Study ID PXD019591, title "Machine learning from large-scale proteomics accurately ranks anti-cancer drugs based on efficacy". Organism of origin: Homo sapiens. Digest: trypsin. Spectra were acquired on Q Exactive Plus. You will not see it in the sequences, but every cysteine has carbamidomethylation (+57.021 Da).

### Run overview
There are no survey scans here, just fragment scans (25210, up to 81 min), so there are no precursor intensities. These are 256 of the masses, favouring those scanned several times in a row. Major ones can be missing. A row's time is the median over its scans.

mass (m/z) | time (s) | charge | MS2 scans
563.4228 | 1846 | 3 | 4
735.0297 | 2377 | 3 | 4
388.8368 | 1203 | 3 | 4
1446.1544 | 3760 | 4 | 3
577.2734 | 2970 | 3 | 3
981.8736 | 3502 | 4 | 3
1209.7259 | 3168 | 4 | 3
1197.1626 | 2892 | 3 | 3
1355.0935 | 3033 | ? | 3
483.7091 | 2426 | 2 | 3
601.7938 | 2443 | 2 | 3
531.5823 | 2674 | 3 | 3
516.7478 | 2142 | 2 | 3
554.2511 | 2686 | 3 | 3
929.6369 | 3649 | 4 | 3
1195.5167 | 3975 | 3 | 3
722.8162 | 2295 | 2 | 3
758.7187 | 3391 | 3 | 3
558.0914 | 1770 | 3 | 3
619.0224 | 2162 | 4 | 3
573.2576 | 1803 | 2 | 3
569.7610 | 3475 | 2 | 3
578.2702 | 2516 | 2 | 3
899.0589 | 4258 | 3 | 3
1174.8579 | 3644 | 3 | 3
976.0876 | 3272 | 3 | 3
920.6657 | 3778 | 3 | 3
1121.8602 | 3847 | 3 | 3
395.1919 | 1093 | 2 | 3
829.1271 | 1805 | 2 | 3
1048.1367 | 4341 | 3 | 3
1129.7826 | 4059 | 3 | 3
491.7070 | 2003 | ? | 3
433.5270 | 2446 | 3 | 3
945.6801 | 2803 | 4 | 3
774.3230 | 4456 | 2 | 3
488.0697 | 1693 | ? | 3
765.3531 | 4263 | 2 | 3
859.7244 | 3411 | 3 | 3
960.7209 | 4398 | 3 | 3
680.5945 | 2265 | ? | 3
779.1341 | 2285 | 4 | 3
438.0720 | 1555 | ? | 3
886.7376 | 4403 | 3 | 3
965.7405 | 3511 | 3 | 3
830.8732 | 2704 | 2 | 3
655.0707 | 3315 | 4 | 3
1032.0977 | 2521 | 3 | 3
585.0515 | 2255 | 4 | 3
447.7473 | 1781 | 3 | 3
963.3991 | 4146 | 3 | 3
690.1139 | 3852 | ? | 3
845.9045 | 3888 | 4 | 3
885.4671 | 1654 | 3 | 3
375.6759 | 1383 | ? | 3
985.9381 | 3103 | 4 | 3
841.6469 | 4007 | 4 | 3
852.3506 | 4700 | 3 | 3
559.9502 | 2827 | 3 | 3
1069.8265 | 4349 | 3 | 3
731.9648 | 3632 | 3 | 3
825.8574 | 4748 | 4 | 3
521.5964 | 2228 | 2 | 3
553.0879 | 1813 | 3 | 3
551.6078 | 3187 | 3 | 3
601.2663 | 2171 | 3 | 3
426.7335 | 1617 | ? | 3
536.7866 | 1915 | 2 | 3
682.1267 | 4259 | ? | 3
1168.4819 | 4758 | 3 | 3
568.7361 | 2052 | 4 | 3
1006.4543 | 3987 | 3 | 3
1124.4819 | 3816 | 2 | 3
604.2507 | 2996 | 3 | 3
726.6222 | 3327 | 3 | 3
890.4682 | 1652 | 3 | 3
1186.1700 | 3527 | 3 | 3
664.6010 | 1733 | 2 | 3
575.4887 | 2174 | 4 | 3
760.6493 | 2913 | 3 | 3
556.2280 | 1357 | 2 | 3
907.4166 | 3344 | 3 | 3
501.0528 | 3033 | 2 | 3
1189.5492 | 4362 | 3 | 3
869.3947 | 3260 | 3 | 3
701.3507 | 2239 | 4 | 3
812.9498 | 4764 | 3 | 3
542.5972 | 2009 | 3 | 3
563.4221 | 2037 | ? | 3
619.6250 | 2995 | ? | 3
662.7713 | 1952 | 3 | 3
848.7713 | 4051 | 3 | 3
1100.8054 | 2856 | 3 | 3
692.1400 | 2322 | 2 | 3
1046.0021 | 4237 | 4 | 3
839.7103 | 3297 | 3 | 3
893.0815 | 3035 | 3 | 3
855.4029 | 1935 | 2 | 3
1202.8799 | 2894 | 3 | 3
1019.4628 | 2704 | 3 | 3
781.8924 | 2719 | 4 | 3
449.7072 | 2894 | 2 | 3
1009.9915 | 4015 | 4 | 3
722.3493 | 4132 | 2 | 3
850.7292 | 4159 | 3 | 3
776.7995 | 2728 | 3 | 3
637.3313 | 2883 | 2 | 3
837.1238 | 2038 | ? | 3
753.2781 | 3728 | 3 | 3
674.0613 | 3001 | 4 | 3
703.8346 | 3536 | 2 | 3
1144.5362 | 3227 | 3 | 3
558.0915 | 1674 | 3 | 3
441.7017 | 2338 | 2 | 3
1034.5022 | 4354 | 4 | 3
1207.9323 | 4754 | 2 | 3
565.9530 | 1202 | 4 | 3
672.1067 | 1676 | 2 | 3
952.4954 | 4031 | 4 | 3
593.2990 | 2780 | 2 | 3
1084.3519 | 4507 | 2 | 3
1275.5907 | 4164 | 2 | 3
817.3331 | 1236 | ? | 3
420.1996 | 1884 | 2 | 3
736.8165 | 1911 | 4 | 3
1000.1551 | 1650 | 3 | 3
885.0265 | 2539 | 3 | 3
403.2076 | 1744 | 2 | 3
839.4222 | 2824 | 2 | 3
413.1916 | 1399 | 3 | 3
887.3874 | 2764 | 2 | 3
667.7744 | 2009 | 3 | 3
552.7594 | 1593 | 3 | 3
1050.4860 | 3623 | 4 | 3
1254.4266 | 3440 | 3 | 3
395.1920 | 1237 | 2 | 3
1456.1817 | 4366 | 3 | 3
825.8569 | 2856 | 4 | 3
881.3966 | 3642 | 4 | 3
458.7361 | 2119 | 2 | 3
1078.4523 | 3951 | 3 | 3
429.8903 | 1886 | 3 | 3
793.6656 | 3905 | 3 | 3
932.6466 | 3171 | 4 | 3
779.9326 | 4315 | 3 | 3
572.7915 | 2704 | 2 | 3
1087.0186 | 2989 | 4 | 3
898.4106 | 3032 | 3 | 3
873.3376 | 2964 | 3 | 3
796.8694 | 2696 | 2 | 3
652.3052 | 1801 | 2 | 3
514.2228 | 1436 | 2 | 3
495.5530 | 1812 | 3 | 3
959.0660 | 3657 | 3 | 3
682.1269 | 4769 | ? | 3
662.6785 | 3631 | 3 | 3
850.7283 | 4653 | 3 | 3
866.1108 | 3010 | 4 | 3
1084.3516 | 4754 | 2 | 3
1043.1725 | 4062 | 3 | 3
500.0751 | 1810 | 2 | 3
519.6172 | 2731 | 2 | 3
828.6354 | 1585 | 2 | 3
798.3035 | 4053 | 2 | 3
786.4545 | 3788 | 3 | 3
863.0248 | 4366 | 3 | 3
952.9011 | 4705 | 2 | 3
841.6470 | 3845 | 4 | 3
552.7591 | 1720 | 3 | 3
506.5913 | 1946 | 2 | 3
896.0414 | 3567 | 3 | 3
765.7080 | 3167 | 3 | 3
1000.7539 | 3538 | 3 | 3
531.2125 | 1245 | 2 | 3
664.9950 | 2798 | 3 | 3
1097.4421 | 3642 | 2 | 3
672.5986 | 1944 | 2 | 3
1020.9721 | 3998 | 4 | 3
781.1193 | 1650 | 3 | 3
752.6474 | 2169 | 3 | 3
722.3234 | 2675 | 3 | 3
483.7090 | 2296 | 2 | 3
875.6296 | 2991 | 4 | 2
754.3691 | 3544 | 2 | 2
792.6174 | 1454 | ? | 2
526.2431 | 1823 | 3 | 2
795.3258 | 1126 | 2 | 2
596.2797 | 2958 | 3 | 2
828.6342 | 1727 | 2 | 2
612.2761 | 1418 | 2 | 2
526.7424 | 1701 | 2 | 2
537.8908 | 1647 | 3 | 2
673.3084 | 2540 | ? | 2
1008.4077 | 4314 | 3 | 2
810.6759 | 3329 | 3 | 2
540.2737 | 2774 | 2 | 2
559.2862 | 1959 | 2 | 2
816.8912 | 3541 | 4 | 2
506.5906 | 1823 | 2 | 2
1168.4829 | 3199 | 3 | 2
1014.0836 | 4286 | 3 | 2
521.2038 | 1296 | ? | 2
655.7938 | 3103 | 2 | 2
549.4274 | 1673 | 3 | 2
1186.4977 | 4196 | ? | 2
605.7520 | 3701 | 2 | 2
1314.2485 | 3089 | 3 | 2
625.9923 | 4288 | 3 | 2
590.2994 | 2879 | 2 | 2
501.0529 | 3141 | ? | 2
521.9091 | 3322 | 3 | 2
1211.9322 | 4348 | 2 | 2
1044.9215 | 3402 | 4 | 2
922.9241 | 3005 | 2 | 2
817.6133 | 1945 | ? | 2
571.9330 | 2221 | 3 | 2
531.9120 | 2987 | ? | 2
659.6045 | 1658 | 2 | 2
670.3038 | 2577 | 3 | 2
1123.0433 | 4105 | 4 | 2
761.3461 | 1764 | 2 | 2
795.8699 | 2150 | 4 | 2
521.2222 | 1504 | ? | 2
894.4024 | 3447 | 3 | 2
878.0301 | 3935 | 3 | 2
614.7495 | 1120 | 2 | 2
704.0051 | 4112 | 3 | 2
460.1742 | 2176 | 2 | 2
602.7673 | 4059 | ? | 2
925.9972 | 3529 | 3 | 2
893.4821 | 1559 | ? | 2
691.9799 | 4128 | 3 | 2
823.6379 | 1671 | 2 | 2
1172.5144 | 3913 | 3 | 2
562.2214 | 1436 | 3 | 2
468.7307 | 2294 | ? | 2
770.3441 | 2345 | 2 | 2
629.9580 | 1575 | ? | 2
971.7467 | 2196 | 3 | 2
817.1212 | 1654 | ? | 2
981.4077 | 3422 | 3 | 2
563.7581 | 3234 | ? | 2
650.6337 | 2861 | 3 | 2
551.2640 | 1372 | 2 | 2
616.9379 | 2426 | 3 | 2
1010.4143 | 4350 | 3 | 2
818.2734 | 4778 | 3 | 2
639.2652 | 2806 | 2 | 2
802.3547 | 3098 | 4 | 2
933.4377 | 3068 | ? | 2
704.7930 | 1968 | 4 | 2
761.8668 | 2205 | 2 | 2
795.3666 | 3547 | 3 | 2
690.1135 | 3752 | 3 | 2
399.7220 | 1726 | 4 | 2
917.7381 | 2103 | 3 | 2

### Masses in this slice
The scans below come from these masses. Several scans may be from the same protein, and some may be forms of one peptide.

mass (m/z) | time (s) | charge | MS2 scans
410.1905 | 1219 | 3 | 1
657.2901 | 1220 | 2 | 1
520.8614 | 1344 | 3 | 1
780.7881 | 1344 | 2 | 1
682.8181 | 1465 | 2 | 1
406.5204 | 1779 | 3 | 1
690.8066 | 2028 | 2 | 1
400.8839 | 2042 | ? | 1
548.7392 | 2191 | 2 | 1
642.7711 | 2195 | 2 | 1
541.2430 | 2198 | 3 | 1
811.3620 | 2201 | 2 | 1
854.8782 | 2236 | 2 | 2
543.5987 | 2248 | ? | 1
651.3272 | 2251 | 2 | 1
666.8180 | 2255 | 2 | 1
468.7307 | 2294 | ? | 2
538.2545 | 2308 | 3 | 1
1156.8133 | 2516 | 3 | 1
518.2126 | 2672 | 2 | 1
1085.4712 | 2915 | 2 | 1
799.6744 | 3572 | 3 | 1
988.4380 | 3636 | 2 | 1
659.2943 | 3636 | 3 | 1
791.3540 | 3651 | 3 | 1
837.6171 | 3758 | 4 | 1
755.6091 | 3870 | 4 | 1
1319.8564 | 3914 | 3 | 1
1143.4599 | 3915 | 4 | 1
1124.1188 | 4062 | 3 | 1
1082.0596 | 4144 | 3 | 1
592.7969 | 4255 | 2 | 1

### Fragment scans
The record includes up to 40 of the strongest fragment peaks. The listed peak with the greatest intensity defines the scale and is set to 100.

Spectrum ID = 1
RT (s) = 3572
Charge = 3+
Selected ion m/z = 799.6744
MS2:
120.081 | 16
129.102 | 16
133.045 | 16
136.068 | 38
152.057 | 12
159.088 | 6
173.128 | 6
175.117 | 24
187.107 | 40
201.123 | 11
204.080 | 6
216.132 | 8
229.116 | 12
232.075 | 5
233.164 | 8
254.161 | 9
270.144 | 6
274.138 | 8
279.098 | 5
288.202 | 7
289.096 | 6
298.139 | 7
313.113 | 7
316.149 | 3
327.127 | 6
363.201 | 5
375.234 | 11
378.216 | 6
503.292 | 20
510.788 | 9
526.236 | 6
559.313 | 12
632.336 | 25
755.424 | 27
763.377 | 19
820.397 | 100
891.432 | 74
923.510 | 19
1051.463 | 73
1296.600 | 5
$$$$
Fragment ions: 175.117 y1, 288.202 y2, 375.234 y3, 503.292 y4, 632.336 y5, 763.377 y6, 820.397 y7, 891.432 y8, 1051.463 y9, 526.236 y9++, 216.132 b2, 173.128 int SL-CO, 201.123 int SL, 204.080 int CA-CO, 229.116 int DL, 232.075 int CA, 279.098 int YD, 289.096 int CAG, 298.139 int LDS-H2O, 316.149 int LDS
Best match: SKS(ph)EQYDLDSLCAGMEQSLR
Estimated probability: 0.40
Close rivals: SKSEQY(ph)DLDSLCAGMEQSLR (confidence 0.35); SKSEQYDLDS(ph)LCAGMEQSLR (confidence 0.15); S(ph)KSEQYDLDSLCAGMEQSLR (confidence 0.10)
Too few site-determining ions to place the modification firmly.
Source protein: Serine/threonine-protein kinase LATS2 (LATS2, Q9NRM7)

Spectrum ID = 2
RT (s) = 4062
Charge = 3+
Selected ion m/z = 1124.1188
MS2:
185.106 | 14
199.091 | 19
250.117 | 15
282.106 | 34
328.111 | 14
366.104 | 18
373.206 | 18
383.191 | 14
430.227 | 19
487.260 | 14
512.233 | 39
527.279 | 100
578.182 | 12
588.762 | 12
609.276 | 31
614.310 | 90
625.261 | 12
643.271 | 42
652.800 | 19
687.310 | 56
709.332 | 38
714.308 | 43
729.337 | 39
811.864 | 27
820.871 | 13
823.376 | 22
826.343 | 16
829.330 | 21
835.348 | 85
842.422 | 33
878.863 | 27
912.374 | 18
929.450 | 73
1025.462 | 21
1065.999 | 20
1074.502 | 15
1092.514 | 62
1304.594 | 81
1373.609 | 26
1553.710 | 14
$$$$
Fragment ions: 373.206 y3, 430.227 y4, 527.279 y5, 614.310 y6, 729.337 y7, 842.422 y8, 929.450 y9, 1092.514 y10, 1304.594 y12, 652.800 y12++, 835.348 y15++, 878.863 y16++, 1074.502 y10-H2O, 1373.609 y13-H3PO4, 687.310 y13-H3PO4++, 826.343 y15-H2O++, 383.191 b4-H3PO4, 512.233 b5-H3PO4, 643.271 b6-H3PO4, 714.308 b7-H3PO4, 829.330 b8-H3PO4, 366.104 int PTS(ph), 578.182 int PTS(ph)PD
Best match: ALS(ph)EEMADTLEEGSASPTS(ph)PDYSLDSPGPEK
Estimated probability: 0.98
Source protein: SAM and SH3 domain-containing protein 3 (SASH3, O75995)

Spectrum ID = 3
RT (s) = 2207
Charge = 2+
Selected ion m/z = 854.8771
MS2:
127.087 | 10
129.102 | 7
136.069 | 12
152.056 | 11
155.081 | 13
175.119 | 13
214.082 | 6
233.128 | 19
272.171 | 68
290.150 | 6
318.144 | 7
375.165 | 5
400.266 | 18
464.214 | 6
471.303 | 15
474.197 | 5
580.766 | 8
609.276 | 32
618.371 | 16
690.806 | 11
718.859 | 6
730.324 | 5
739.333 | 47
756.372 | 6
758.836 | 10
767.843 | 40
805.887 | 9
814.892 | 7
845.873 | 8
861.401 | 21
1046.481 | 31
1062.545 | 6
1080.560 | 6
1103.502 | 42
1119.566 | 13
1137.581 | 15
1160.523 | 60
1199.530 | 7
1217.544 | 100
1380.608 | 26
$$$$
Fragment ions: 175.119 y1, 272.171 y2, 400.266 y3, 471.303 y4, 618.371 y5, 861.401 y6, 1046.481 y8, 1103.502 y9, 1160.523 y10, 580.766 y10++, 1217.544 y11, 609.276 y11++, 1380.608 y12, 690.806 y12++, 739.333 y13++, 767.843 y14++, 214.082 b3-H2O, 474.197 b5-H2O, 805.887 precursor-H3PO4++, 845.873 precursor-H2O++, 127.087 int GP-CO, 155.081 int GP, 318.144 int GPY, 375.165 int GPYG
Best match: SSGPYGGGGQY(ph)FAKPR
Estimated probability: 0.99
Source protein: Heterogeneous nuclear ribonucleoprotein A1 (HNRNPA1, P09651)

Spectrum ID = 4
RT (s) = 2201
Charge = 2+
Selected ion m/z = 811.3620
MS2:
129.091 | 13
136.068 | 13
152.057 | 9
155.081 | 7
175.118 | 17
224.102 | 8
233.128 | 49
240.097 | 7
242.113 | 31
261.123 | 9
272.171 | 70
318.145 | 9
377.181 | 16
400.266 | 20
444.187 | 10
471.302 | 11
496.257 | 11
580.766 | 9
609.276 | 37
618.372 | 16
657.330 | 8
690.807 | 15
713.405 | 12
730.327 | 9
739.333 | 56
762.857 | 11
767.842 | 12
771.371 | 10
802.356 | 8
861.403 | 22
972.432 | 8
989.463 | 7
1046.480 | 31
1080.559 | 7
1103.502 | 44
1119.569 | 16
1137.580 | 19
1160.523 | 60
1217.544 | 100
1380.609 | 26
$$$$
Against scan 3, the neutral mass is about 87.03 Da lighter. The peaks in common include that scan's y10, y10++, y11, y11++, y12, y12++, y13++ and y14++.
Fragment ions: 175.118 y1, 272.171 y2, 400.266 y3, 471.302 y4, 618.372 y5, 861.403 y6, 989.463 y7, 1046.480 y8, 1103.502 y9, 1160.523 y10, 580.766 y10++, 1217.544 y11, 609.276 y11++, 1380.609 y12, 690.807 y12++, 739.333 y13++, 767.842 y14++, 242.113 b3, 972.432 y7-NH3, 224.102 b3-H2O, 444.187 b5-H2O, 802.356 precursor-H2O++, 155.081 int GP, 233.128 int PY-CO, 261.123 int PY, 318.145 int GPY
Best match: SGPYGGGGQY(ph)FAKPR
Estimated probability: 0.99
Source protein: Heterogeneous nuclear ribonucleoprotein A1 (HNRNPA1, P09651)

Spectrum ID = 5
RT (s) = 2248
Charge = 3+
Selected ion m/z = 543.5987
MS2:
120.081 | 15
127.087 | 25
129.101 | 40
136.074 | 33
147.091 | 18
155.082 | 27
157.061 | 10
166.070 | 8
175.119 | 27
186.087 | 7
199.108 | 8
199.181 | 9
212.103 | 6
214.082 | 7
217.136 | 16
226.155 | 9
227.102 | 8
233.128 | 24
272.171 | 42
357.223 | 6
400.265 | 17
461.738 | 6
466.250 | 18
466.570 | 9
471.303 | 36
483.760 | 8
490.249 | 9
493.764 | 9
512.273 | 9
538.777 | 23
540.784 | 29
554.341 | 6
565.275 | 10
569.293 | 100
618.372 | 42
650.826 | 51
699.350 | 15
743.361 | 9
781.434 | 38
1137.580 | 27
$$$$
Compared with scan 3, this peptide measures about 79.97 Da lighter. The peaks in common include scan 3's y1, y2, y3, y4 and y5. Moved by the same mass, divided by the ion's charge: scan 3's y6 to 781.434, y10++ to 540.784, y11 to 1137.580, y11++ to 569.293, y12++ to 650.826.
Fragment ions: 175.119 y1, 272.171 y2, 400.265 y3, 471.303 y4, 618.372 y5, 781.434 y6, 483.760 y8++, 512.273 y9++, 540.784 y10++, 1137.580 y11, 569.293 y11++, 650.826 y12++, 699.350 y13++, 466.570 y13+++, 157.061 b2-H2O, 214.082 b3-H2O, 127.087 int GP-CO, 155.082 int GP, 186.087 int GQ, 226.155 int KP, 120.081 imm(F), 136.074 imm(Y)
Best match: SSGPYGGGGQYFAKPR
Estimated probability: 0.99
Source protein: Heterogeneous nuclear ribonucleoprotein A1 (HNRNPA1, P09651)

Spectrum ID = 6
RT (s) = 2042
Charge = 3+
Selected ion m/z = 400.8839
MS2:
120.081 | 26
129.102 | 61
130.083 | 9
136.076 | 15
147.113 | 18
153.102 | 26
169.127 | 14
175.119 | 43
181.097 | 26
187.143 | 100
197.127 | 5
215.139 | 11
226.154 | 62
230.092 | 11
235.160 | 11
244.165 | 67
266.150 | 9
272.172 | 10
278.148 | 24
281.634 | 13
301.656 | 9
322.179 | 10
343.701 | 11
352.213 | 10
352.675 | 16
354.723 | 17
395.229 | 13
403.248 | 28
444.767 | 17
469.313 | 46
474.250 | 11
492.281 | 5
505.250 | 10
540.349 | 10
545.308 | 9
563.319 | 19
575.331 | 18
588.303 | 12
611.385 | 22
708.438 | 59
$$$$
Fragment ions: 147.113 y1, 244.165 y2, 469.313 y4, 235.160 y4++, 540.349 y5, 611.385 y6, 708.438 y7, 354.723 y7++, 403.248 y8++, 215.139 b2, 129.102 y1-H2O, 226.154 y2-H2O, 444.767 y9-H3PO4++, 197.127 b2-H2O, 395.229 b4-H3PO4, 492.281 b5-H3PO4, 563.319 b6-H3PO4, 187.143 a2, 266.150 int PPA
Best match: TIT(ph)PPAAPKPK
Estimated probability: 0.98
Source protein: PHD finger protein 21A (PHF21A, Q96BD5)

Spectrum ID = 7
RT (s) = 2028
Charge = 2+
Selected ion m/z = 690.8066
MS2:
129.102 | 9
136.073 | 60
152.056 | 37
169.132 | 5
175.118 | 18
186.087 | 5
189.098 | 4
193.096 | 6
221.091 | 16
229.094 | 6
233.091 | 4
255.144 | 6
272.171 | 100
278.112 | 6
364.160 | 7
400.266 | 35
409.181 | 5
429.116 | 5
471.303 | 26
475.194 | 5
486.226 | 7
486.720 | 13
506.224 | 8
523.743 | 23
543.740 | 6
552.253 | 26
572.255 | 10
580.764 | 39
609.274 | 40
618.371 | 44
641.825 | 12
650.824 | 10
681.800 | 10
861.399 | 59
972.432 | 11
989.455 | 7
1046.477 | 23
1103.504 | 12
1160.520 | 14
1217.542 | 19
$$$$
Relative to scan 4, the neutral mass is about 241.11 Da lighter. Recurring here: that scan's y6, y7, y8, y9, y10, y10++, y11 and y11++.
Fragment ions: 175.118 y1, 272.171 y2, 400.266 y3, 471.303 y4, 618.371 y5, 861.399 y6, 989.455 y7, 1046.477 y8, 523.743 y8++, 1103.504 y9, 552.253 y9++, 1160.520 y10, 580.764 y10++, 1217.542 y11, 609.274 y11++, 221.091 b2, 278.112 b3, 255.144 y2-NH3, 972.432 y7-NH3, 486.720 y7-NH3++, 543.740 y9-NH3++, 572.255 y10-NH3++, 193.096 a2, 681.800 precursor-H2O++, 186.087 int GQ, 229.094 int GGGG, 429.116 int GQY(ph)
Best match: YGGGGQY(ph)FAKPR
Estimated probability: 0.99
Source protein: Heterogeneous nuclear ribonucleoprotein A1 (HNRNPA1, P09651)

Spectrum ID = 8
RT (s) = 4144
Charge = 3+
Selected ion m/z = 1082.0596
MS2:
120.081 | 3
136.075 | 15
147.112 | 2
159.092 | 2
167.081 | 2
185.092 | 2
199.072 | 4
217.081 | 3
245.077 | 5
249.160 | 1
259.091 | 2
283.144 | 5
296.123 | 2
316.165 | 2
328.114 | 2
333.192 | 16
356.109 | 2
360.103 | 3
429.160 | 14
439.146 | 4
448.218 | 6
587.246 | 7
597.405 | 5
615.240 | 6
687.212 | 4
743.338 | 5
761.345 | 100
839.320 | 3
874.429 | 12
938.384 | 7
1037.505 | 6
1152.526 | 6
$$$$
Fragment ions: 147.112 y1, 333.192 y2, 448.218 y3, 761.345 y6, 874.429 y7, 1152.526 y9, 316.165 y2-NH3, 743.338 y6-H2O, 839.320 b7-H3PO4, 938.384 b8-H3PO4, 283.144 a2, 167.081 int PS-H2O, 185.092 int PS, 199.072 int DT-H2O, 217.081 int DT, 245.077 int ED, 259.091 int EE, 360.103 int DED, 429.160 int PSED, 615.240 int PSEDW, 120.081 imm(F), 136.075 imm(Y), 159.092 imm(W)
Best match: YFDTNS(ph)EVEEES(ph)EEDEDYIPSEDWK
Estimated probability: 0.60
Close rivals: YFDT(ph)NSEVEEES(ph)EEDEDYIPSEDWK (confidence 0.30)
Too few site-determining ions to place the modification firmly.
Source protein: Mesoderm induction early response protein 1 (MIER1, Q8N108)

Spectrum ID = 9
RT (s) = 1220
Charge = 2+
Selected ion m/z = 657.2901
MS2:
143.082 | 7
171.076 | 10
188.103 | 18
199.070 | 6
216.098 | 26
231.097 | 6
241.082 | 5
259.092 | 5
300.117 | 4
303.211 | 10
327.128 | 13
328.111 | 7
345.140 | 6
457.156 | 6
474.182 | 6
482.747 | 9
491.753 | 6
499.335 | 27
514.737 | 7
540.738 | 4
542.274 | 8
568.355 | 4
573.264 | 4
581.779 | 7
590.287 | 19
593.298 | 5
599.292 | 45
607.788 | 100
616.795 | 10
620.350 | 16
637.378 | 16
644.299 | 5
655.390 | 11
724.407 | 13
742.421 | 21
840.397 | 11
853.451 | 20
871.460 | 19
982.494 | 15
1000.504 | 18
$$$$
Fragment ions: 303.211 y2, 499.335 y4, 840.397 y7, 216.098 b2, 345.140 b3, 474.182 b4, 568.355 y5-H3PO4, 655.390 y6-H3PO4, 742.421 y7-H3PO4, 871.460 y8-H3PO4, 1000.504 y9-H3PO4, 540.738 y9-H2O++, 199.070 b2-NH3, 327.128 b3-H2O, 328.111 b3-NH3, 457.156 b4-NH3, 188.103 a2
Best match: NTEESSS(ph)PVRK
Estimated probability: 0.95
Source protein: Zinc finger CCCH domain-containing protein 13 (ZC3H13, Q5T200)

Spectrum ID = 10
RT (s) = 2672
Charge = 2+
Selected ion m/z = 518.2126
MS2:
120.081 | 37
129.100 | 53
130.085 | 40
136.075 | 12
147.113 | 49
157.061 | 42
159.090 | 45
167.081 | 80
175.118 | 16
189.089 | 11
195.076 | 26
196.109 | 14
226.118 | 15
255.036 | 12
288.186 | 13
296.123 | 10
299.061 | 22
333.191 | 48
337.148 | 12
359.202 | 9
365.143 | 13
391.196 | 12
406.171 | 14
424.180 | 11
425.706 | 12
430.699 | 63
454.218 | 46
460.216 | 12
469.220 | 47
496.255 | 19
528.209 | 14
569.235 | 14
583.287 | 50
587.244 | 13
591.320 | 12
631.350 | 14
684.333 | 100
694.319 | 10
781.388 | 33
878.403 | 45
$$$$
Fragment ions: 147.113 y1, 333.191 y2, 496.255 y3, 583.287 y4, 684.333 y5, 781.388 y6, 391.196 y6++, 255.036 b2, 129.100 y1-H2O, 130.085 y1-NH3, 425.706 y7-H3PO4++, 157.061 b2-H3PO4, 469.220 precursor-H3PO4++, 136.075 imm(Y), 159.090 imm(W)
Best match: SS(ph)PTSYWK
Estimated probability: 0.90
Close rivals: S(ph)SPTSYWK (confidence 0.05)
Too few site-determining ions to place the modification firmly.
Source protein: Unconventional myosin-XVIIIa (MYO18A, Q92614)

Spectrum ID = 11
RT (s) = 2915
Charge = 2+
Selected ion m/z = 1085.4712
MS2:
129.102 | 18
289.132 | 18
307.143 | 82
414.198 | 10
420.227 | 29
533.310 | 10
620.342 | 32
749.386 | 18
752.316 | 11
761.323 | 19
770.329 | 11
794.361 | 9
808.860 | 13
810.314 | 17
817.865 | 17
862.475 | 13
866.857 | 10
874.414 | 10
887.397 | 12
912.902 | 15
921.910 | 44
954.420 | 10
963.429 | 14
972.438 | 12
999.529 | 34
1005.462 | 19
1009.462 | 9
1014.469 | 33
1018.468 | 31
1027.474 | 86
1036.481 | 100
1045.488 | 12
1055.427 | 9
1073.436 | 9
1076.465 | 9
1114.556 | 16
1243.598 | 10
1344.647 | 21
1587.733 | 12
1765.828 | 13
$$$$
Fragment ions: 307.143 y2, 420.227 y3, 533.310 y4, 620.342 y5, 749.386 y6, 862.475 y7, 999.529 y8, 1114.556 y9, 1243.598 y10, 1344.647 y11, 1587.733 y13, 794.361 y13++, 887.397 y15++, 129.102 y1-H2O, 289.132 y2-H2O, 921.910 y16-H3PO4++, 972.438 y17-H3PO4++, 414.198 b4-H3PO4, 1073.436 b10-H3PO4, 770.329 b14-H3PO4++, 810.314 b14-H2O++, 866.857 b15-H2O++, 1765.828 b16-H3PO4, 963.429 b17-H3PO4++, 1036.481 precursor-H3PO4++, 1076.465 precursor-H2O++
Best match: KTS(ph)DANETEDHLESLICK
Estimated probability: 0.90
Close rivals: KT(ph)SDANETEDHLESLICK (confidence 0.05)
Too few site-determining ions to place the modification firmly.
Source protein: Nuclear cap-binding protein subunit 1 (NCBP1, Q09161)

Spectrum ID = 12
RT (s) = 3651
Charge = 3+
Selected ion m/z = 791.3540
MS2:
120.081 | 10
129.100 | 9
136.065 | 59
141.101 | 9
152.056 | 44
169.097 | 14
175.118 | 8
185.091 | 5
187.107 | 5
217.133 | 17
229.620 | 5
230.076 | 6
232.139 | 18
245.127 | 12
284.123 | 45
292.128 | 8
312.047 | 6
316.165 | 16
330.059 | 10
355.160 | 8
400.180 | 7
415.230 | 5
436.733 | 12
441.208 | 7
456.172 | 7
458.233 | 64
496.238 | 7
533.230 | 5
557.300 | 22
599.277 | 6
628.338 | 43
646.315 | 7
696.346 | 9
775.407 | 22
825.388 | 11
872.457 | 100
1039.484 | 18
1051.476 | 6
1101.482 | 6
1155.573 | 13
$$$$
Fragment ions: 175.118 y1, 232.139 y2, 458.233 y4, 229.620 y4++, 557.300 y5, 628.338 y6, 775.407 y7, 872.457 y8, 436.733 y8++, 1155.573 y11, 441.208 y4-NH3, 533.230 b5-H3PO4, 646.315 b6-H3PO4, 141.101 int AP-CO, 169.097 int AP, 217.133 int PF-CO, 245.127 int PF, 284.123 int PAD, 292.128 int YQ, 316.165 int PFA, 355.160 int APAD, 415.230 int PFAV, 599.277 int PADPFA, 120.081 imm(F)
Best match: S(ph)AYQTIDSAEAPADPFAVPEGR
Estimated probability: 0.45
Close rivals: SAYQT(ph)IDSAEAPADPFAVPEGR (confidence 0.25); SAYQTIDS(ph)AEAPADPFAVPEGR (confidence 0.20)
Too few site-determining ions to place the modification firmly.
Source protein: Type-1 angiotensin II receptor-associated protein (AGTRAP, Q6RW13)

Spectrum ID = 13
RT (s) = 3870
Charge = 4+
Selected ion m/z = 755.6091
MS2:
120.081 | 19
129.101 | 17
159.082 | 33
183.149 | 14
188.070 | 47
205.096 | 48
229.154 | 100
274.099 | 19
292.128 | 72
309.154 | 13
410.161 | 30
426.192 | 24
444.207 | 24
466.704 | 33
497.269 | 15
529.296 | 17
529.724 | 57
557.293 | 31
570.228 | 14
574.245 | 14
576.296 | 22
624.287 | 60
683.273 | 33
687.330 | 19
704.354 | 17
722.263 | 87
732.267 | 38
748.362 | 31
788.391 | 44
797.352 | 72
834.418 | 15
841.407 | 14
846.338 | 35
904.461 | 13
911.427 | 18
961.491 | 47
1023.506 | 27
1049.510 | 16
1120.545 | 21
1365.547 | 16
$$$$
Fragment ions: 576.296 y5, 704.354 y6, 904.461 y8, 961.491 y9, 129.101 y1-H2O, 687.330 y6-NH3, 1049.510 y20-NH3++
Best match: TGSSS(ph)PPGGPPKPGSQLDSMLGSLQSDLNK
Estimated probability: 0.25
Close rivals: TGSS(ph)SPPGGPPKPGSQLDSMLGSLQSDLNK (confidence 0.05); TGS(ph)SSPPGGPPKPGSQLDSMLGSLQSDLNK (confidence 0.05); TGSSSPPGGPPKPGSQLDS(ph)MLGSLQSDLNK (confidence 0.05)
Too few site-determining ions to place the modification firmly.
Source protein: Paxillin (PXN, P49023), if the peptide is right

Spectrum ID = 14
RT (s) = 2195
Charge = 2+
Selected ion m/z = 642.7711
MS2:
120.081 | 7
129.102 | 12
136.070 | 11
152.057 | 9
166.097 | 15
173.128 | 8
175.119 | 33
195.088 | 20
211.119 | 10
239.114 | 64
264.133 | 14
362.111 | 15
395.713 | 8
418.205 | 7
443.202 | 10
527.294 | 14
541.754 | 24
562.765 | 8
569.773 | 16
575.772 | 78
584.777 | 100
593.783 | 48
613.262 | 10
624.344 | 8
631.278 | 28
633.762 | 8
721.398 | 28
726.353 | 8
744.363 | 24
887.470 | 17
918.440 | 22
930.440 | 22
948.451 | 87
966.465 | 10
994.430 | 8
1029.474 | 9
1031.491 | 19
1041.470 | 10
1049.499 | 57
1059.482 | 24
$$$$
Fragment ions: 175.119 y1, 418.205 y3, 239.114 b2, 443.202 b4, 631.278 y6-H3PO4, 744.363 y7-H3PO4, 948.451 y9-H3PO4, 1049.499 y10-H3PO4, 211.119 a2, 593.783 precursor-H3PO4++, 633.762 precursor-H2O++, 120.081 imm(F)
Best match: HTGFLGSS(ph)QDR
Estimated probability: 0.50
Close rivals: HTGFLGS(ph)SQDR (confidence 0.45)
Too few site-determining ions to place the modification firmly.
Source protein: Type-1 angiotensin II receptor-associated protein (AGTRAP, Q6RW13)

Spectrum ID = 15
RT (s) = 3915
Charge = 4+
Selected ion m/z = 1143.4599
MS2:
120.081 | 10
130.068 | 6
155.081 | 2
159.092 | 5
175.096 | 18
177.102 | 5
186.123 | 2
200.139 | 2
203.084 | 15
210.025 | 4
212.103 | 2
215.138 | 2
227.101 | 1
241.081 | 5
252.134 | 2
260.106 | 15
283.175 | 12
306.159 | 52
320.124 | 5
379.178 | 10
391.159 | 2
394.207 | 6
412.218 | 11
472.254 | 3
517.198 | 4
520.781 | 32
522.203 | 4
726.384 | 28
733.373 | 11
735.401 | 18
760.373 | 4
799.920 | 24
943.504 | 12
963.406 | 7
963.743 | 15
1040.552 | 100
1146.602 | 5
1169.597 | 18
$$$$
Fragment ions: 306.159 y2, 943.504 y9, 472.254 y9++, 1040.552 y10, 520.781 y10++, 1169.597 y11, 726.384 y14++, 799.920 y15++, 203.084 b2, 260.106 b3, 522.203 b5, 155.081 int PG, 186.123 int GK, 227.101 int EP, 283.175 int PGK, 320.124 int GFD, 391.159 int AGFD, 412.218 int PGKE, 120.081 imm(F), 159.092 imm(W)
Best match: MAGFDGS(ph)AWDEEEEEPPDHQY(ph)YNDFPGKEPPLGGVVDMR
Estimated probability: 0.35
Close rivals: MAGFDGS(ph)AWDEEEEEPPDHQYY(ph)NDFPGKEPPLGGVVDMR (confidence 0.35); MAGFDGSAWDEEEEEPPDHQY(ph)Y(ph)NDFPGKEPPLGGVVDMR (confidence 0.20)
Too few site-determining ions to place the modification firmly.
Source protein: SHC-transforming protein 1 (SHC1, P29353)

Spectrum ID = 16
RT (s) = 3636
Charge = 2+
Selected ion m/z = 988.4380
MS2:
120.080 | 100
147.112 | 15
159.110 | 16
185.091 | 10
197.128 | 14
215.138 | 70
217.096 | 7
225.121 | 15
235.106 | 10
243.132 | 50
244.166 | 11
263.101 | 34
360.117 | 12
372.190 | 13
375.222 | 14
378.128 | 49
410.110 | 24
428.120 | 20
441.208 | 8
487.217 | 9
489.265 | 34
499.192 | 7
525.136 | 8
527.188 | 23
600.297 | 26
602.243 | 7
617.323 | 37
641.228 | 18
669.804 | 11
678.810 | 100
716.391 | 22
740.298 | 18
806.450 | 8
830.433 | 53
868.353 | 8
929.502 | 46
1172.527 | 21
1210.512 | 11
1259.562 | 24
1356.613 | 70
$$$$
Fragment ions: 147.112 y1, 375.222 y3, 489.265 y4, 617.323 y5, 716.391 y6, 830.433 y7, 929.502 y8, 1172.527 y9, 1259.562 y10, 1356.613 y11, 678.810 y11++, 243.132 b2, 600.297 y5-NH3, 669.804 y11-H2O++, 225.121 b2-H2O, 372.190 b3-H2O, 487.217 b4-H2O, 602.243 b5-H2O, 215.138 a2, 185.091 int PS, 235.106 int FD-CO, 263.101 int FD, 378.128 int FDD, 410.110 int PSY(ph)-H2O, 428.120 int PSY(ph), 527.188 int PSY(ph)V, 641.228 int PSY(ph)VN, 740.298 int PSY(ph)VNV, 120.080 imm(F)
Best match: ELFDDPSY(ph)VNVQNLDK
Estimated probability: 0.98
Source protein: SHC-transforming protein 1 (SHC1, P29353)

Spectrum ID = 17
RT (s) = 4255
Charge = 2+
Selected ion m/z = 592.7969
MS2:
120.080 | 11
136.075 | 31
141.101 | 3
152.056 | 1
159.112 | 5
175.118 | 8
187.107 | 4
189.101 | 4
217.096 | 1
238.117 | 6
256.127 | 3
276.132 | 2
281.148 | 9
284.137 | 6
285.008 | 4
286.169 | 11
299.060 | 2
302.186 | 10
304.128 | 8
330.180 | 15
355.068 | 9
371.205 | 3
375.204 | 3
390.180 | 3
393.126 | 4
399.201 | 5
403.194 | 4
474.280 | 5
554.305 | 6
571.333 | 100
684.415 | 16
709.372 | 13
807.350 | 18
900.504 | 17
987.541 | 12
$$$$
Fragment ions: 175.118 y1, 474.280 y3, 571.333 y4, 286.169 y4++, 684.415 y5, 187.107 b2, 554.305 y4-NH3, 900.504 y7-H3PO4, 987.541 y8-H3PO4, 256.127 b3-H3PO4, 403.194 b4-H3PO4, 159.112 a2, 284.137 int PW, 120.080 imm(F)
Best match: VSS(ph)FLPWIR
Estimated probability: 0.99
Source protein: Cathepsin G (CTSG, P08311)

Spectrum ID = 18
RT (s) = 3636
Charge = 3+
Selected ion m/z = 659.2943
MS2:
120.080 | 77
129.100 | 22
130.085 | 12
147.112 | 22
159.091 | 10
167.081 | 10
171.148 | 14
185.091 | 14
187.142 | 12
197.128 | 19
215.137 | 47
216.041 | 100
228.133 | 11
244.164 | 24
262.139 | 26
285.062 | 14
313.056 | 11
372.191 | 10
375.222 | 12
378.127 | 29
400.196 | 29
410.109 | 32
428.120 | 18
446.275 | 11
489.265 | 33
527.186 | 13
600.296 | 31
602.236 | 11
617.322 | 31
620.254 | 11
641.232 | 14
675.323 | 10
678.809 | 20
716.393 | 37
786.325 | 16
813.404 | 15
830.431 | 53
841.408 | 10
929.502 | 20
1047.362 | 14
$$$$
Same neutral mass as scan 16, at another charge and at about the same time. The peaks in common include that scan's y1, y3, y4, y5, y6, y7, y8 and y11++.
Fragment ions: 147.112 y1, 262.139 y2, 375.222 y3, 489.265 y4, 617.322 y5, 716.393 y6, 830.431 y7, 929.502 y8, 678.809 y11++, 620.254 b5, 1047.362 b8, 129.100 y1-H2O, 130.085 y1-NH3, 600.296 y5-NH3, 813.404 y7-NH3, 372.191 b3-H2O, 602.236 b5-H2O, 786.325 b7-H2O, 215.137 a2, 167.081 int PS-H2O, 185.091 int PS, 228.133 int VQ, 378.127 int FDD, 410.109 int PSY(ph)-H2O, 428.120 int PSY(ph), 527.186 int PSY(ph)V, 641.232 int PSY(ph)VN, 120.080 imm(F), 216.041 imm(Y(ph))
Best match: ELFDDPSY(ph)VNVQNLDK
Estimated probability: 0.65
Close rivals: ELFDDPS(ph)YVNVQNLDK (confidence 0.30)
Too few site-determining ions to place the modification firmly.
Source protein: SHC-transforming protein 1 (SHC1, P29353)

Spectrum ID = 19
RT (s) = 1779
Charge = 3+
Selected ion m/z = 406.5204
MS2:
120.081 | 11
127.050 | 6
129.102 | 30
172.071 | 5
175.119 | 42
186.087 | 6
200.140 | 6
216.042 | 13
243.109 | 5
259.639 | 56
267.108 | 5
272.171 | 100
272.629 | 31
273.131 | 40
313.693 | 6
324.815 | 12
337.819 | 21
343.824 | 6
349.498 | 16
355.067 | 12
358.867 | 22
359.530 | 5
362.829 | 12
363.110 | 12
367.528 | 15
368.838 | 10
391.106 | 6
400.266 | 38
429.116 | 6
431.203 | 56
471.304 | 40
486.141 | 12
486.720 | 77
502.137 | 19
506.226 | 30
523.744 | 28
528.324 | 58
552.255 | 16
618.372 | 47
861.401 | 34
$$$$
Relative to scan 7, the neutral mass is about 163.06 Da lighter. Recurring here: that scan's y1, y2, y3, y4, y5, y6, y8++ and y9++.
Fragment ions: 175.119 y1, 272.171 y2, 400.266 y3, 471.304 y4, 618.372 y5, 861.401 y6, 431.203 y6++, 523.744 y8++, 349.498 y8+++, 552.255 y9++, 172.071 b3, 486.720 y7-NH3++, 186.087 int GQ, 200.140 int AK, 243.109 int GGQ, 363.110 int Y(ph)F-CO, 391.106 int Y(ph)F, 429.116 int GQY(ph), 486.141 int GGQY(ph), 120.081 imm(F), 216.042 imm(Y(ph))
Best match: GGGGQY(ph)FAKPR
Estimated probability: 0.99
Source protein: Heterogeneous nuclear ribonucleoprotein A1 (HNRNPA1, P09651) (or a close relative)

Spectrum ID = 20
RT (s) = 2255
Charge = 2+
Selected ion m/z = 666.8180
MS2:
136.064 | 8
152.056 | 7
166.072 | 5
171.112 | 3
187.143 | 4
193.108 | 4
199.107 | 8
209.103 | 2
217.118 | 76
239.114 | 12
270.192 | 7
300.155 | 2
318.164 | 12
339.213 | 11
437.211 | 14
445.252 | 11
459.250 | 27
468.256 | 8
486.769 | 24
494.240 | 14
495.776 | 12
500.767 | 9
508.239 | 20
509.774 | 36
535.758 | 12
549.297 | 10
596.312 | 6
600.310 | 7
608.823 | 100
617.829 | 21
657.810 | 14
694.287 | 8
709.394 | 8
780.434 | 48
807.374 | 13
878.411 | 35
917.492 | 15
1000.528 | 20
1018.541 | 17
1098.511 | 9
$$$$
Fragment ions: 217.118 y2, 318.164 y3, 270.192 b2, 694.287 b5, 807.374 b6, 878.411 b7, 508.239 b8++, 199.107 y2-H2O, 300.155 y3-H2O, 437.211 y4-H2O, 339.213 b3-H3PO4, 468.256 b4-H3PO4, 596.312 b5-H3PO4, 709.394 b6-H3PO4, 780.434 b7-H3PO4, 917.492 b8-H3PO4, 459.250 b8-H3PO4++, 1018.541 b9-H3PO4, 1098.511 b9-H2O, 509.774 b9-H3PO4++, 617.829 precursor-H3PO4++, 657.810 precursor-H2O++, 209.103 int AH, 239.114 int HT
Best match: RLS(ph)EQLAHTPT
Estimated probability: 0.99
Source protein: Phosphatidylinositol 4-kinase beta (PI4KB, Q9UBF8)

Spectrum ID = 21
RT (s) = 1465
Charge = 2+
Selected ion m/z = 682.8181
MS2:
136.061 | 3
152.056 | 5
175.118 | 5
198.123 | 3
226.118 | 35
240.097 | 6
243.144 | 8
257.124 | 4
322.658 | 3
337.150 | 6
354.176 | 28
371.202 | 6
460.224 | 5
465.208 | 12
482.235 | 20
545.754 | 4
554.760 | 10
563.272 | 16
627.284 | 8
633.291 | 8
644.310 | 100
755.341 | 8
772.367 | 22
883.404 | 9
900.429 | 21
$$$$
Fragment ions: 175.118 y1, 460.224 y4, 644.310 y6, 322.658 y6++, 772.367 y7, 900.429 y8, 563.272 y10++, 240.097 b2, 337.150 b3, 465.208 b4, 627.284 y6-NH3, 755.341 y7-NH3, 883.404 y8-NH3, 554.760 y10-NH3++, 198.123 int QP-CO, 226.118 int QP, 257.124 int QQ, 354.176 int QPQ, 482.235 int QPQQ
Best match: (pyro)-QQPQQQPSGNNR
Estimated probability: 0.99
Source protein: Nucleoporin NUP42 (NUP42, O15504)

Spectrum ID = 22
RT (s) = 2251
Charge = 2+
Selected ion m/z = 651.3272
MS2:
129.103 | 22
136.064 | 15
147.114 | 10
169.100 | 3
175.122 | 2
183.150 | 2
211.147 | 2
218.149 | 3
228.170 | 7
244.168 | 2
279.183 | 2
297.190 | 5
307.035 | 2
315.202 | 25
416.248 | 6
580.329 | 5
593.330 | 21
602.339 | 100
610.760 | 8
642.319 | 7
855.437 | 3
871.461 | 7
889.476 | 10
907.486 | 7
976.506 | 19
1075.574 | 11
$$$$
Fragment ions: 147.114 y1, 218.149 y2, 315.202 y3, 416.248 y4, 907.486 y8, 228.170 b2, 129.103 y1-H2O, 976.506 y9-H3PO4, 1075.574 y10-H3PO4, 297.190 b3-H3PO4, 889.476 b8-H3PO4, 602.339 precursor-H3PO4++, 642.319 precursor-H2O++
Best match: KVS(ph)LNTYTPAK
Estimated probability: 0.99
Source protein: Inositol hexakisphosphate and diphosphoinositol-pentakisphosphate kinase 2 (PPIP5K2, O43314)

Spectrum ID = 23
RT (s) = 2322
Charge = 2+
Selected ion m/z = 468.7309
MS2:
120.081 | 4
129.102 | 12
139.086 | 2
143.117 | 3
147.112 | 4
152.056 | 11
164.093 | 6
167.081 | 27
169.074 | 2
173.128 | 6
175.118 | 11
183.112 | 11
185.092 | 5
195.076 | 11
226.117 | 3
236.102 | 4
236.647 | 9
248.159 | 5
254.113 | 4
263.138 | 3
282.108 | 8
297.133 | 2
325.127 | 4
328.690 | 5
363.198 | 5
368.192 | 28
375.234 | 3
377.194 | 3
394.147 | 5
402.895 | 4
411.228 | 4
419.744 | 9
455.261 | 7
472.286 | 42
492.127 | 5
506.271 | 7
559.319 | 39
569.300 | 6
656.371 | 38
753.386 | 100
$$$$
Fragment ions: 175.118 y1, 375.234 y3, 472.286 y4, 236.647 y4++, 559.319 y5, 656.371 y6, 328.690 y6++, 455.261 y4-NH3, 363.198 y7-H3PO4++, 183.112 b2-H3PO4, 419.744 precursor-H3PO4++
Best match: LS(ph)PSPSLR
Estimated probability: 0.95
Source protein: Zinc finger CCCH domain-containing protein 13 (ZC3H13, Q5T200)

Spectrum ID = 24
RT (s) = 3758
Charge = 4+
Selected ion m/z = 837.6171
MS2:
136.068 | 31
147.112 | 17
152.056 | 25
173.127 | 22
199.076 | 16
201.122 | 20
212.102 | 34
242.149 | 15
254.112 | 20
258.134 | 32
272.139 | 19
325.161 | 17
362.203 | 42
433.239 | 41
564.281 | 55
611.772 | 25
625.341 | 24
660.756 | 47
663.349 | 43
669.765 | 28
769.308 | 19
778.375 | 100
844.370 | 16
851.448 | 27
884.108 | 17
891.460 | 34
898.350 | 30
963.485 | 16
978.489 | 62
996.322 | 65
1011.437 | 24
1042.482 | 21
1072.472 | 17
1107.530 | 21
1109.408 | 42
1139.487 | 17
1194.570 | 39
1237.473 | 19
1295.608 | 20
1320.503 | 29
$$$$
Fragment ions: 147.112 y1, 362.203 y3, 433.239 y4, 564.281 y5, 663.349 y6, 778.375 y7, 891.460 y8, 978.489 y9, 1107.530 y10, 1194.570 y11, 1295.608 y12, 272.139 b2, 996.322 b8, 1109.408 b9, 1237.473 b10, 669.765 b11++, 769.308 b7-H3PO4, 898.350 b8-H3PO4, 1011.437 b9-H3PO4, 1139.487 b10-H3PO4, 1320.503 b11-H2O, 660.756 b11-H2O++, 173.127 int SL-CO, 201.122 int SL, 242.149 int LQ
Best match: DRPSES(ph)DELQTIQEDSAATSESLDVMASQK
Estimated probability: 0.50
Close rivals: DRPS(ph)ESDELQTIQEDSAATSESLDVMASQK (confidence 0.50)
Too few site-determining ions to place the modification firmly.
Source protein: Myelin basic protein (MBP, P02686)

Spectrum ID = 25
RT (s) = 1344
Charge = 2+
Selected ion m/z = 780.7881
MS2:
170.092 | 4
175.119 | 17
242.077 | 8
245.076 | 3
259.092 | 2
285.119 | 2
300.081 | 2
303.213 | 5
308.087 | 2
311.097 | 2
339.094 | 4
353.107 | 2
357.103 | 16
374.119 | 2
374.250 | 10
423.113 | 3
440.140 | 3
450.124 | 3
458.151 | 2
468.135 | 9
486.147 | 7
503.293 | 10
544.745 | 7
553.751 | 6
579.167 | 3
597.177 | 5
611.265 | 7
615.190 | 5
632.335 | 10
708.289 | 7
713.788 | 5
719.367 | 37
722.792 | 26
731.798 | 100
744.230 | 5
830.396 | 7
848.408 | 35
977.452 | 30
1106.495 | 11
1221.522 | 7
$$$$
Fragment ions: 175.119 y1, 303.213 y2, 374.250 y3, 503.293 y4, 632.335 y5, 719.367 y6, 848.408 y7, 977.452 y8, 1106.495 y9, 553.751 y9++, 1221.522 y10, 611.265 y10++, 830.396 y7-H2O, 544.745 y9-H2O++, 242.077 b3-H3PO4, 357.103 b4-H3PO4, 486.147 b5-H3PO4, 615.190 b6-H3PO4, 744.230 b7-H3PO4, 731.798 precursor-H3PO4++, 245.076 int DE, 259.092 int EE, 374.119 int DEE
Best match: GS(ph)DDEEESEEAKR
Estimated probability: 0.99
Source protein: Elongation factor 1-beta (EEF1B2, P24534)

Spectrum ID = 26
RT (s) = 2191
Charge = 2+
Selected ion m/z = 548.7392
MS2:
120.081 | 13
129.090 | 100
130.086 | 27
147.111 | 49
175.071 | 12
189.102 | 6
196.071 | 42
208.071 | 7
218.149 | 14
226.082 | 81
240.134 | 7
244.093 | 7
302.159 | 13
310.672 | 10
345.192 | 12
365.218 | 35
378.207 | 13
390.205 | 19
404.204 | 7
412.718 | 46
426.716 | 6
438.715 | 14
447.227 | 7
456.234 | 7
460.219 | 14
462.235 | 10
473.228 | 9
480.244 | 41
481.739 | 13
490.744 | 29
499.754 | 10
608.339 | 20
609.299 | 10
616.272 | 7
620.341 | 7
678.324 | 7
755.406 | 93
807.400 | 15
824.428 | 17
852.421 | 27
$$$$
Fragment ions: 147.111 y1, 218.149 y2, 365.218 y3, 480.244 y4, 608.339 y5, 755.406 y6, 378.207 y6++, 175.071 b2, 130.086 y1-NH3, 462.235 y4-H2O, 824.428 y7-H3PO4, 412.718 y7-H3PO4++, 456.234 y8-H3PO4++, 244.093 b3-H3PO4, 499.754 precursor-H3PO4++, 120.081 imm(F)
Best match: SSS(ph)FKDFAK
Estimated probability: 0.99
Source protein: SAM and SH3 domain-containing protein 3 (SASH3, O75995)

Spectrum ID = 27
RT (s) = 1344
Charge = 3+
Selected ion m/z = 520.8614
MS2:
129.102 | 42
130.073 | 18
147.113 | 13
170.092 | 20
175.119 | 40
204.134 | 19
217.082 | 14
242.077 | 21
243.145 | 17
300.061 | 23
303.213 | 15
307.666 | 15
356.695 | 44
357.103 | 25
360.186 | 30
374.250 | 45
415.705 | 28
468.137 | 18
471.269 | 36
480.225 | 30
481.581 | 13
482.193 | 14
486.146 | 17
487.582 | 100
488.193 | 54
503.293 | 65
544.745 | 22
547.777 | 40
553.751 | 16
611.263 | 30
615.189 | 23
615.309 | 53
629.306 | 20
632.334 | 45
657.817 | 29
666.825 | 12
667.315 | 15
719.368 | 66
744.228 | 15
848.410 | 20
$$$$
Same neutral mass as scan 25, at another charge and at about the same time. The peaks in common include scan 25's y2, y3, y4, y5, y6, y7, y9++ and y10++.
Fragment ions: 175.119 y1, 303.213 y2, 374.250 y3, 503.293 y4, 632.334 y5, 719.368 y6, 360.186 y6++, 848.410 y7, 553.751 y9++, 611.263 y10++, 243.145 y4-H2O++, 615.309 y5-NH3, 307.666 y5-H2O++, 415.705 y7-H2O++, 480.225 y8-H2O++, 544.745 y9-H2O++, 242.077 b3-H3PO4, 357.103 b4-H3PO4, 486.146 b5-H3PO4, 615.189 b6-H3PO4, 744.228 b7-H3PO4, 217.082 int ES
Best match: GS(ph)DDEEESEEAKR
Estimated probability: 0.99
Source protein: Elongation factor 1-beta (EEF1B2, P24534)

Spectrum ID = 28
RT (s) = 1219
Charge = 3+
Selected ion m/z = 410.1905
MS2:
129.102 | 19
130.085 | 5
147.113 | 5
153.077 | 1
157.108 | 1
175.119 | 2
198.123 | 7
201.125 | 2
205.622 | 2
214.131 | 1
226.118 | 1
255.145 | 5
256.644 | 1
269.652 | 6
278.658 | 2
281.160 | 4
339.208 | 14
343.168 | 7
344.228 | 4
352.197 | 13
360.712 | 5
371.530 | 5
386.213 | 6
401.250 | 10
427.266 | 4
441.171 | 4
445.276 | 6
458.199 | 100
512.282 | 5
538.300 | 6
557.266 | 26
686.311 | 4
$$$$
Fragment ions: 147.113 y1, 214.131 b2, 343.168 b3, 458.199 b4, 557.266 b5, 686.311 b6, 129.102 y1-H2O, 130.085 y1-NH3, 344.228 y3-H3PO4, 445.276 y4-H3PO4, 441.171 b4-NH3
Best match: RGEDVETS(ph)KK
Estimated probability: 0.65
Close rivals: RGEDVET(ph)SKK (confidence 0.35)
Too few site-determining ions to place the modification firmly.
Source protein: Endothelial differentiation-related factor 1 (EDF1, O60869)

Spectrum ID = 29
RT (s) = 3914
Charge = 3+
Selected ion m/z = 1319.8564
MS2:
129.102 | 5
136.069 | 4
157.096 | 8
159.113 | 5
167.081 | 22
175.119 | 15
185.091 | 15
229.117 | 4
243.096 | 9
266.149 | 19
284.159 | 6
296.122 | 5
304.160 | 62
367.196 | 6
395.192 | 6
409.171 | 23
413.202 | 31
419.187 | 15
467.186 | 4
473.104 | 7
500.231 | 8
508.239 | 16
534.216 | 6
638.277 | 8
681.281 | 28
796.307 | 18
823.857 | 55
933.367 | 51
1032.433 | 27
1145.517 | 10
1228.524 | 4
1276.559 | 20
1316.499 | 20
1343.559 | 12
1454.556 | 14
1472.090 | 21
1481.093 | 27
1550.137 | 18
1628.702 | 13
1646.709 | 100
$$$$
Fragment ions: 175.119 y1, 304.160 y2, 419.187 y3, 534.216 y4, 681.281 y5, 796.307 y6, 933.367 y7, 467.186 y7++, 1032.433 y8, 1145.517 y9, 1276.559 y10, 1646.709 y14, 823.857 y14++, 243.096 b2, 1628.702 y14-H2O, 409.171 b4-H2O, 508.239 b5-H2O, 1454.556 b28-H2O++, 157.096 int PS-CO, 167.081 int PS-H2O, 185.091 int PS, 229.117 int VE, 266.149 int PSV-H2O, 284.159 int PSV, 413.202 int EPSV, 500.231 int PSVES
Best match: (ac)-AEPSVESSS(ph)PGGSATSDDHEFDPSADMLVHDFDDER
Estimated probability: 0.25
Close rivals: (ac)-AEPS(ph)VESSSPGGSATSDDHEFDPSADMLVHDFDDER (confidence 0.20); (ac)-AEPSVESSSPGGSATS(ph)DDHEFDPSADMLVHDFDDER (confidence 0.10); (ac)-AEPSVESSSPGGS(ph)ATSDDHEFDPSADMLVHDFDDER (confidence 0.10)
Too few site-determining ions to place the modification firmly.
Source protein: Mesoderm induction early response protein 1 (MIER1, Q8N108), if the peptide is right

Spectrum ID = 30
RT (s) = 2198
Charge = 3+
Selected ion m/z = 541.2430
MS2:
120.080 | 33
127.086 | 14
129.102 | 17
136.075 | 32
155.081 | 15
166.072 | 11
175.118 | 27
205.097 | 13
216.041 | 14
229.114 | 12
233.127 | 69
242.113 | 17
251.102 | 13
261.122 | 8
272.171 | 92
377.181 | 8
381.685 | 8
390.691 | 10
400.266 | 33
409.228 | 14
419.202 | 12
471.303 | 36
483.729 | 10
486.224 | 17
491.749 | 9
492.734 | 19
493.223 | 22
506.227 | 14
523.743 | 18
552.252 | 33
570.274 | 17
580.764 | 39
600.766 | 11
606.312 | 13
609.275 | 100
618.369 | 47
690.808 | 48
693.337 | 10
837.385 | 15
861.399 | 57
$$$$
Same neutral mass as scan 4, in a different charge state and at about the same time. Recurring here: that scan's y2, y3, y4, y5, y6, y10++, y11++ and y12++.
Fragment ions: 175.118 y1, 272.171 y2, 400.266 y3, 471.303 y4, 618.369 y5, 861.399 y6, 523.743 y8++, 552.252 y9++, 580.764 y10++, 609.275 y11++, 690.808 y12++, 493.223 y13+++, 242.113 b3, 600.766 y11-NH3++, 127.086 int GP-CO, 155.081 int GP, 233.127 int PY-CO, 261.122 int PY, 120.080 imm(F), 136.075 imm(Y), 216.041 imm(Y(ph))
Best match: SGPYGGGGQY(ph)FAKPR
Estimated probability: 0.99
Source protein: Heterogeneous nuclear ribonucleoprotein A1 (HNRNPA1, P09651)

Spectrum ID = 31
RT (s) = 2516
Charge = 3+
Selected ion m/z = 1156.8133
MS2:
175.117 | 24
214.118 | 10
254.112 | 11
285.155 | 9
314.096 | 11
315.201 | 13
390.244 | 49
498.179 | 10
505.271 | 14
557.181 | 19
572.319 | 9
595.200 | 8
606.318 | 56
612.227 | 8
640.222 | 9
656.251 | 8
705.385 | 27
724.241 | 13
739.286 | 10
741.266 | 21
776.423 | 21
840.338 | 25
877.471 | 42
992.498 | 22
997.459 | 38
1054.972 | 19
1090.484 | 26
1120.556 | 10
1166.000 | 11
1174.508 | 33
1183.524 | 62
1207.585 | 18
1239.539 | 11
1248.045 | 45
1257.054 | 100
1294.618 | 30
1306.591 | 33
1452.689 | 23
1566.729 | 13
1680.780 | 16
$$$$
Fragment ions: 175.117 y1, 390.244 y3, 505.271 y4, 606.318 y5, 705.385 y6, 776.423 y7, 877.471 y8, 992.498 y9, 1120.556 y10, 1207.585 y11, 1294.618 y12, 1452.689 y14, 1566.729 y15, 1680.780 y16, 997.459 y19++, 1054.972 y20++, 1090.484 y21++, 1183.524 y23++, 1257.054 y24++, 1306.591 y25++, 1174.508 y23-H2O++, 1248.045 y24-H2O++
Best match: TTS(ph)EDNEVFGEADANQNNGTSSQDTAVTDSKR
Estimated probability: 0.55
Close rivals: TT(ph)SEDNEVFGEADANQNNGTSSQDTAVTDSKR (confidence 0.35); T(ph)TSEDNEVFGEADANQNNGTSSQDTAVTDSKR (confidence 0.10)
Too few site-determining ions to place the modification firmly.
Source protein: Myelin basic protein (MBP, P02686)

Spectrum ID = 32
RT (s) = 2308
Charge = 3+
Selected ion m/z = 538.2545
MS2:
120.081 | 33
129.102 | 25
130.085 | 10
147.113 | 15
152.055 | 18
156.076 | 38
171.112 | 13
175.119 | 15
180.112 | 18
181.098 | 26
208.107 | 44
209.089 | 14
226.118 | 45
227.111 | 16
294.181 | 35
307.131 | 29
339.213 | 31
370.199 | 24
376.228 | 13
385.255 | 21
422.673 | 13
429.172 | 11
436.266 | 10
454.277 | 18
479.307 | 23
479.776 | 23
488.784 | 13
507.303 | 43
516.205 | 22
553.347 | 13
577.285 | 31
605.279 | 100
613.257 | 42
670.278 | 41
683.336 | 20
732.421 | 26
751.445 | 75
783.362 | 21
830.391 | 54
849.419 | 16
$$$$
Fragment ions: 156.076 y1, 227.111 y2, 429.172 y4, 516.205 y5, 613.257 y6, 307.131 y6++, 670.278 y7, 783.362 y8, 605.279 b5, 830.391 b7, 339.213 b3-H3PO4, 436.266 b4-H3PO4, 507.303 b5-H3PO4, 732.421 b7-H3PO4, 577.285 a5, 171.112 int LG, 226.118 int PQ
Best match: RLS(ph)PAPQLGPSSDAH
Estimated probability: 0.99
Source protein: SUN domain-containing protein 2 (SUN2, Q9UH99)

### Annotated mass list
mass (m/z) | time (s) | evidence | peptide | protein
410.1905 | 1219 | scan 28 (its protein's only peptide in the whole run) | RGEDVETS(ph)KK (site uncertain) | EDF1 (rests on one peptide)
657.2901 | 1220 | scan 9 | NTEESSS(ph)PVRK | ZC3H13
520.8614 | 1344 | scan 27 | GS(ph)DDEEESEEAKR | EEF1B2
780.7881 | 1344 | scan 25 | GS(ph)DDEEESEEAKR | EEF1B2
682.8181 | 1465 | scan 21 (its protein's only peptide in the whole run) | (pyro)-QQPQQQPSGNNR | NUP42 (rests on one peptide)
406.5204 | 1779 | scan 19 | GGGGQY(ph)FAKPR | HNRNPA1 (or a close relative)
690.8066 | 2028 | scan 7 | YGGGGQY(ph)FAKPR | HNRNPA1
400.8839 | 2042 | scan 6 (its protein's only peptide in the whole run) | TIT(ph)PPAAPKPK | PHF21A (rests on one peptide)
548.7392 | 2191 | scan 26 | SSS(ph)FKDFAK | SASH3
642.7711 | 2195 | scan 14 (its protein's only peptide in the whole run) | HTGFLGSS(ph)QDR (site uncertain) | AGTRAP (rests on one peptide)
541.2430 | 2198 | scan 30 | SGPYGGGGQY(ph)FAKPR | HNRNPA1
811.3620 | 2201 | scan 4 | SGPYGGGGQY(ph)FAKPR | HNRNPA1
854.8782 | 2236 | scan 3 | SSGPYGGGGQY(ph)FAKPR | HNRNPA1
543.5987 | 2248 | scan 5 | SSGPYGGGGQYFAKPR | HNRNPA1
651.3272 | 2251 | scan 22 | KVS(ph)LNTYTPAK | PPIP5K2
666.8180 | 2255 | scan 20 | RLS(ph)EQLAHTPT | PI4KB
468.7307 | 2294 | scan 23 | LS(ph)PSPSLR | ZC3H13
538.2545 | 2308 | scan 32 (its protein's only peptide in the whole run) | RLS(ph)PAPQLGPSSDAH | SUN2 (rests on one peptide)
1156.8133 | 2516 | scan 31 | TTS(ph)EDNEVFGEADANQNNGTSSQDTAVTDSKR (site uncertain) | MBP
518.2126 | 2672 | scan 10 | SS(ph)PTSYWK (site uncertain) | MYO18A
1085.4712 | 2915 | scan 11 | KTS(ph)DANETEDHLESLICK (site uncertain) | NCBP1
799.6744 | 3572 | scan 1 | SKS(ph)EQYDLDSLCAGMEQSLR (site uncertain) | LATS2
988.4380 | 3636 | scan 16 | ELFDDPSY(ph)VNVQNLDK | SHC1
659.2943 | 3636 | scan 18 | ELFDDPSY(ph)VNVQNLDK (site uncertain) | SHC1
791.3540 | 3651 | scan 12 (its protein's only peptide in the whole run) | S(ph)AYQTIDSAEAPADPFAVPEGR (site uncertain) | AGTRAP (rests on one peptide)
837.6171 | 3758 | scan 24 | DRPSES(ph)DELQTIQEDSAATSESLDVMASQK (site uncertain) | MBP
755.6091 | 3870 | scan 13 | TGSSS(ph)PPGGPPKPGSQLDSMLGSLQSDLNK (only a guess) | PXN, if the peptide is right
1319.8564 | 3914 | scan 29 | (ac)-AEPSVESSS(ph)PGGSATSDDHEFDPSADMLVHDFDDER (only a guess) | MIER1, if the peptide is right
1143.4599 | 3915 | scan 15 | MAGFDGS(ph)AWDEEEEEPPDHQY(ph)YNDFPGKEPPLGGVVDMR (site uncertain) | SHC1
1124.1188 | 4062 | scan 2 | ALS(ph)EEMADTLEEGSASPTS(ph)PDYSLDSPGPEK | SASH3
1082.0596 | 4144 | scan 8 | YFDTNS(ph)EVEEES(ph)EEDEDYIPSEDWK (site uncertain) | MIER1
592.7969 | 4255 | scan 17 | VSS(ph)FLPWIR | CTSG

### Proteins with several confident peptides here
- Scans 2 and 26: 2 peptides of SAM and SH3 domain-containing protein 3 (SASH3, O75995). These scans cover residues 25-33 and 95-125 of its 380 residues.
- Scans 3, 4, 5, 7, 19 and 30: 4 peptides of Heterogeneous nuclear ribonucleoprotein A1 (HNRNPA1, P09651). These scans cover residues 337-352 of its 372 residues. 1 of the peptides could also come from a close relative.
- Scans 9 and 23: 2 peptides of Zinc finger CCCH domain-containing protein 13 (ZC3H13, Q5T200). These scans cover residues 104-114 and 206-213 of its 1668 residues.
- Scans 12 and 14: 2 peptides of Type-1 angiotensin II receptor-associated protein (AGTRAP, Q6RW13). These scans cover residues 120-152 of its 159 residues.
- Scans 15, 16 and 18: 2 peptides of SHC-transforming protein 1 (SHC1, P29353). These scans cover residues 329-367 and 420-435 of its 583 residues.
- Scans 24 and 31: 2 peptides of Myelin basic protein (MBP, P02686). These scans cover residues 38-69 and 109-138 of its 304 residues.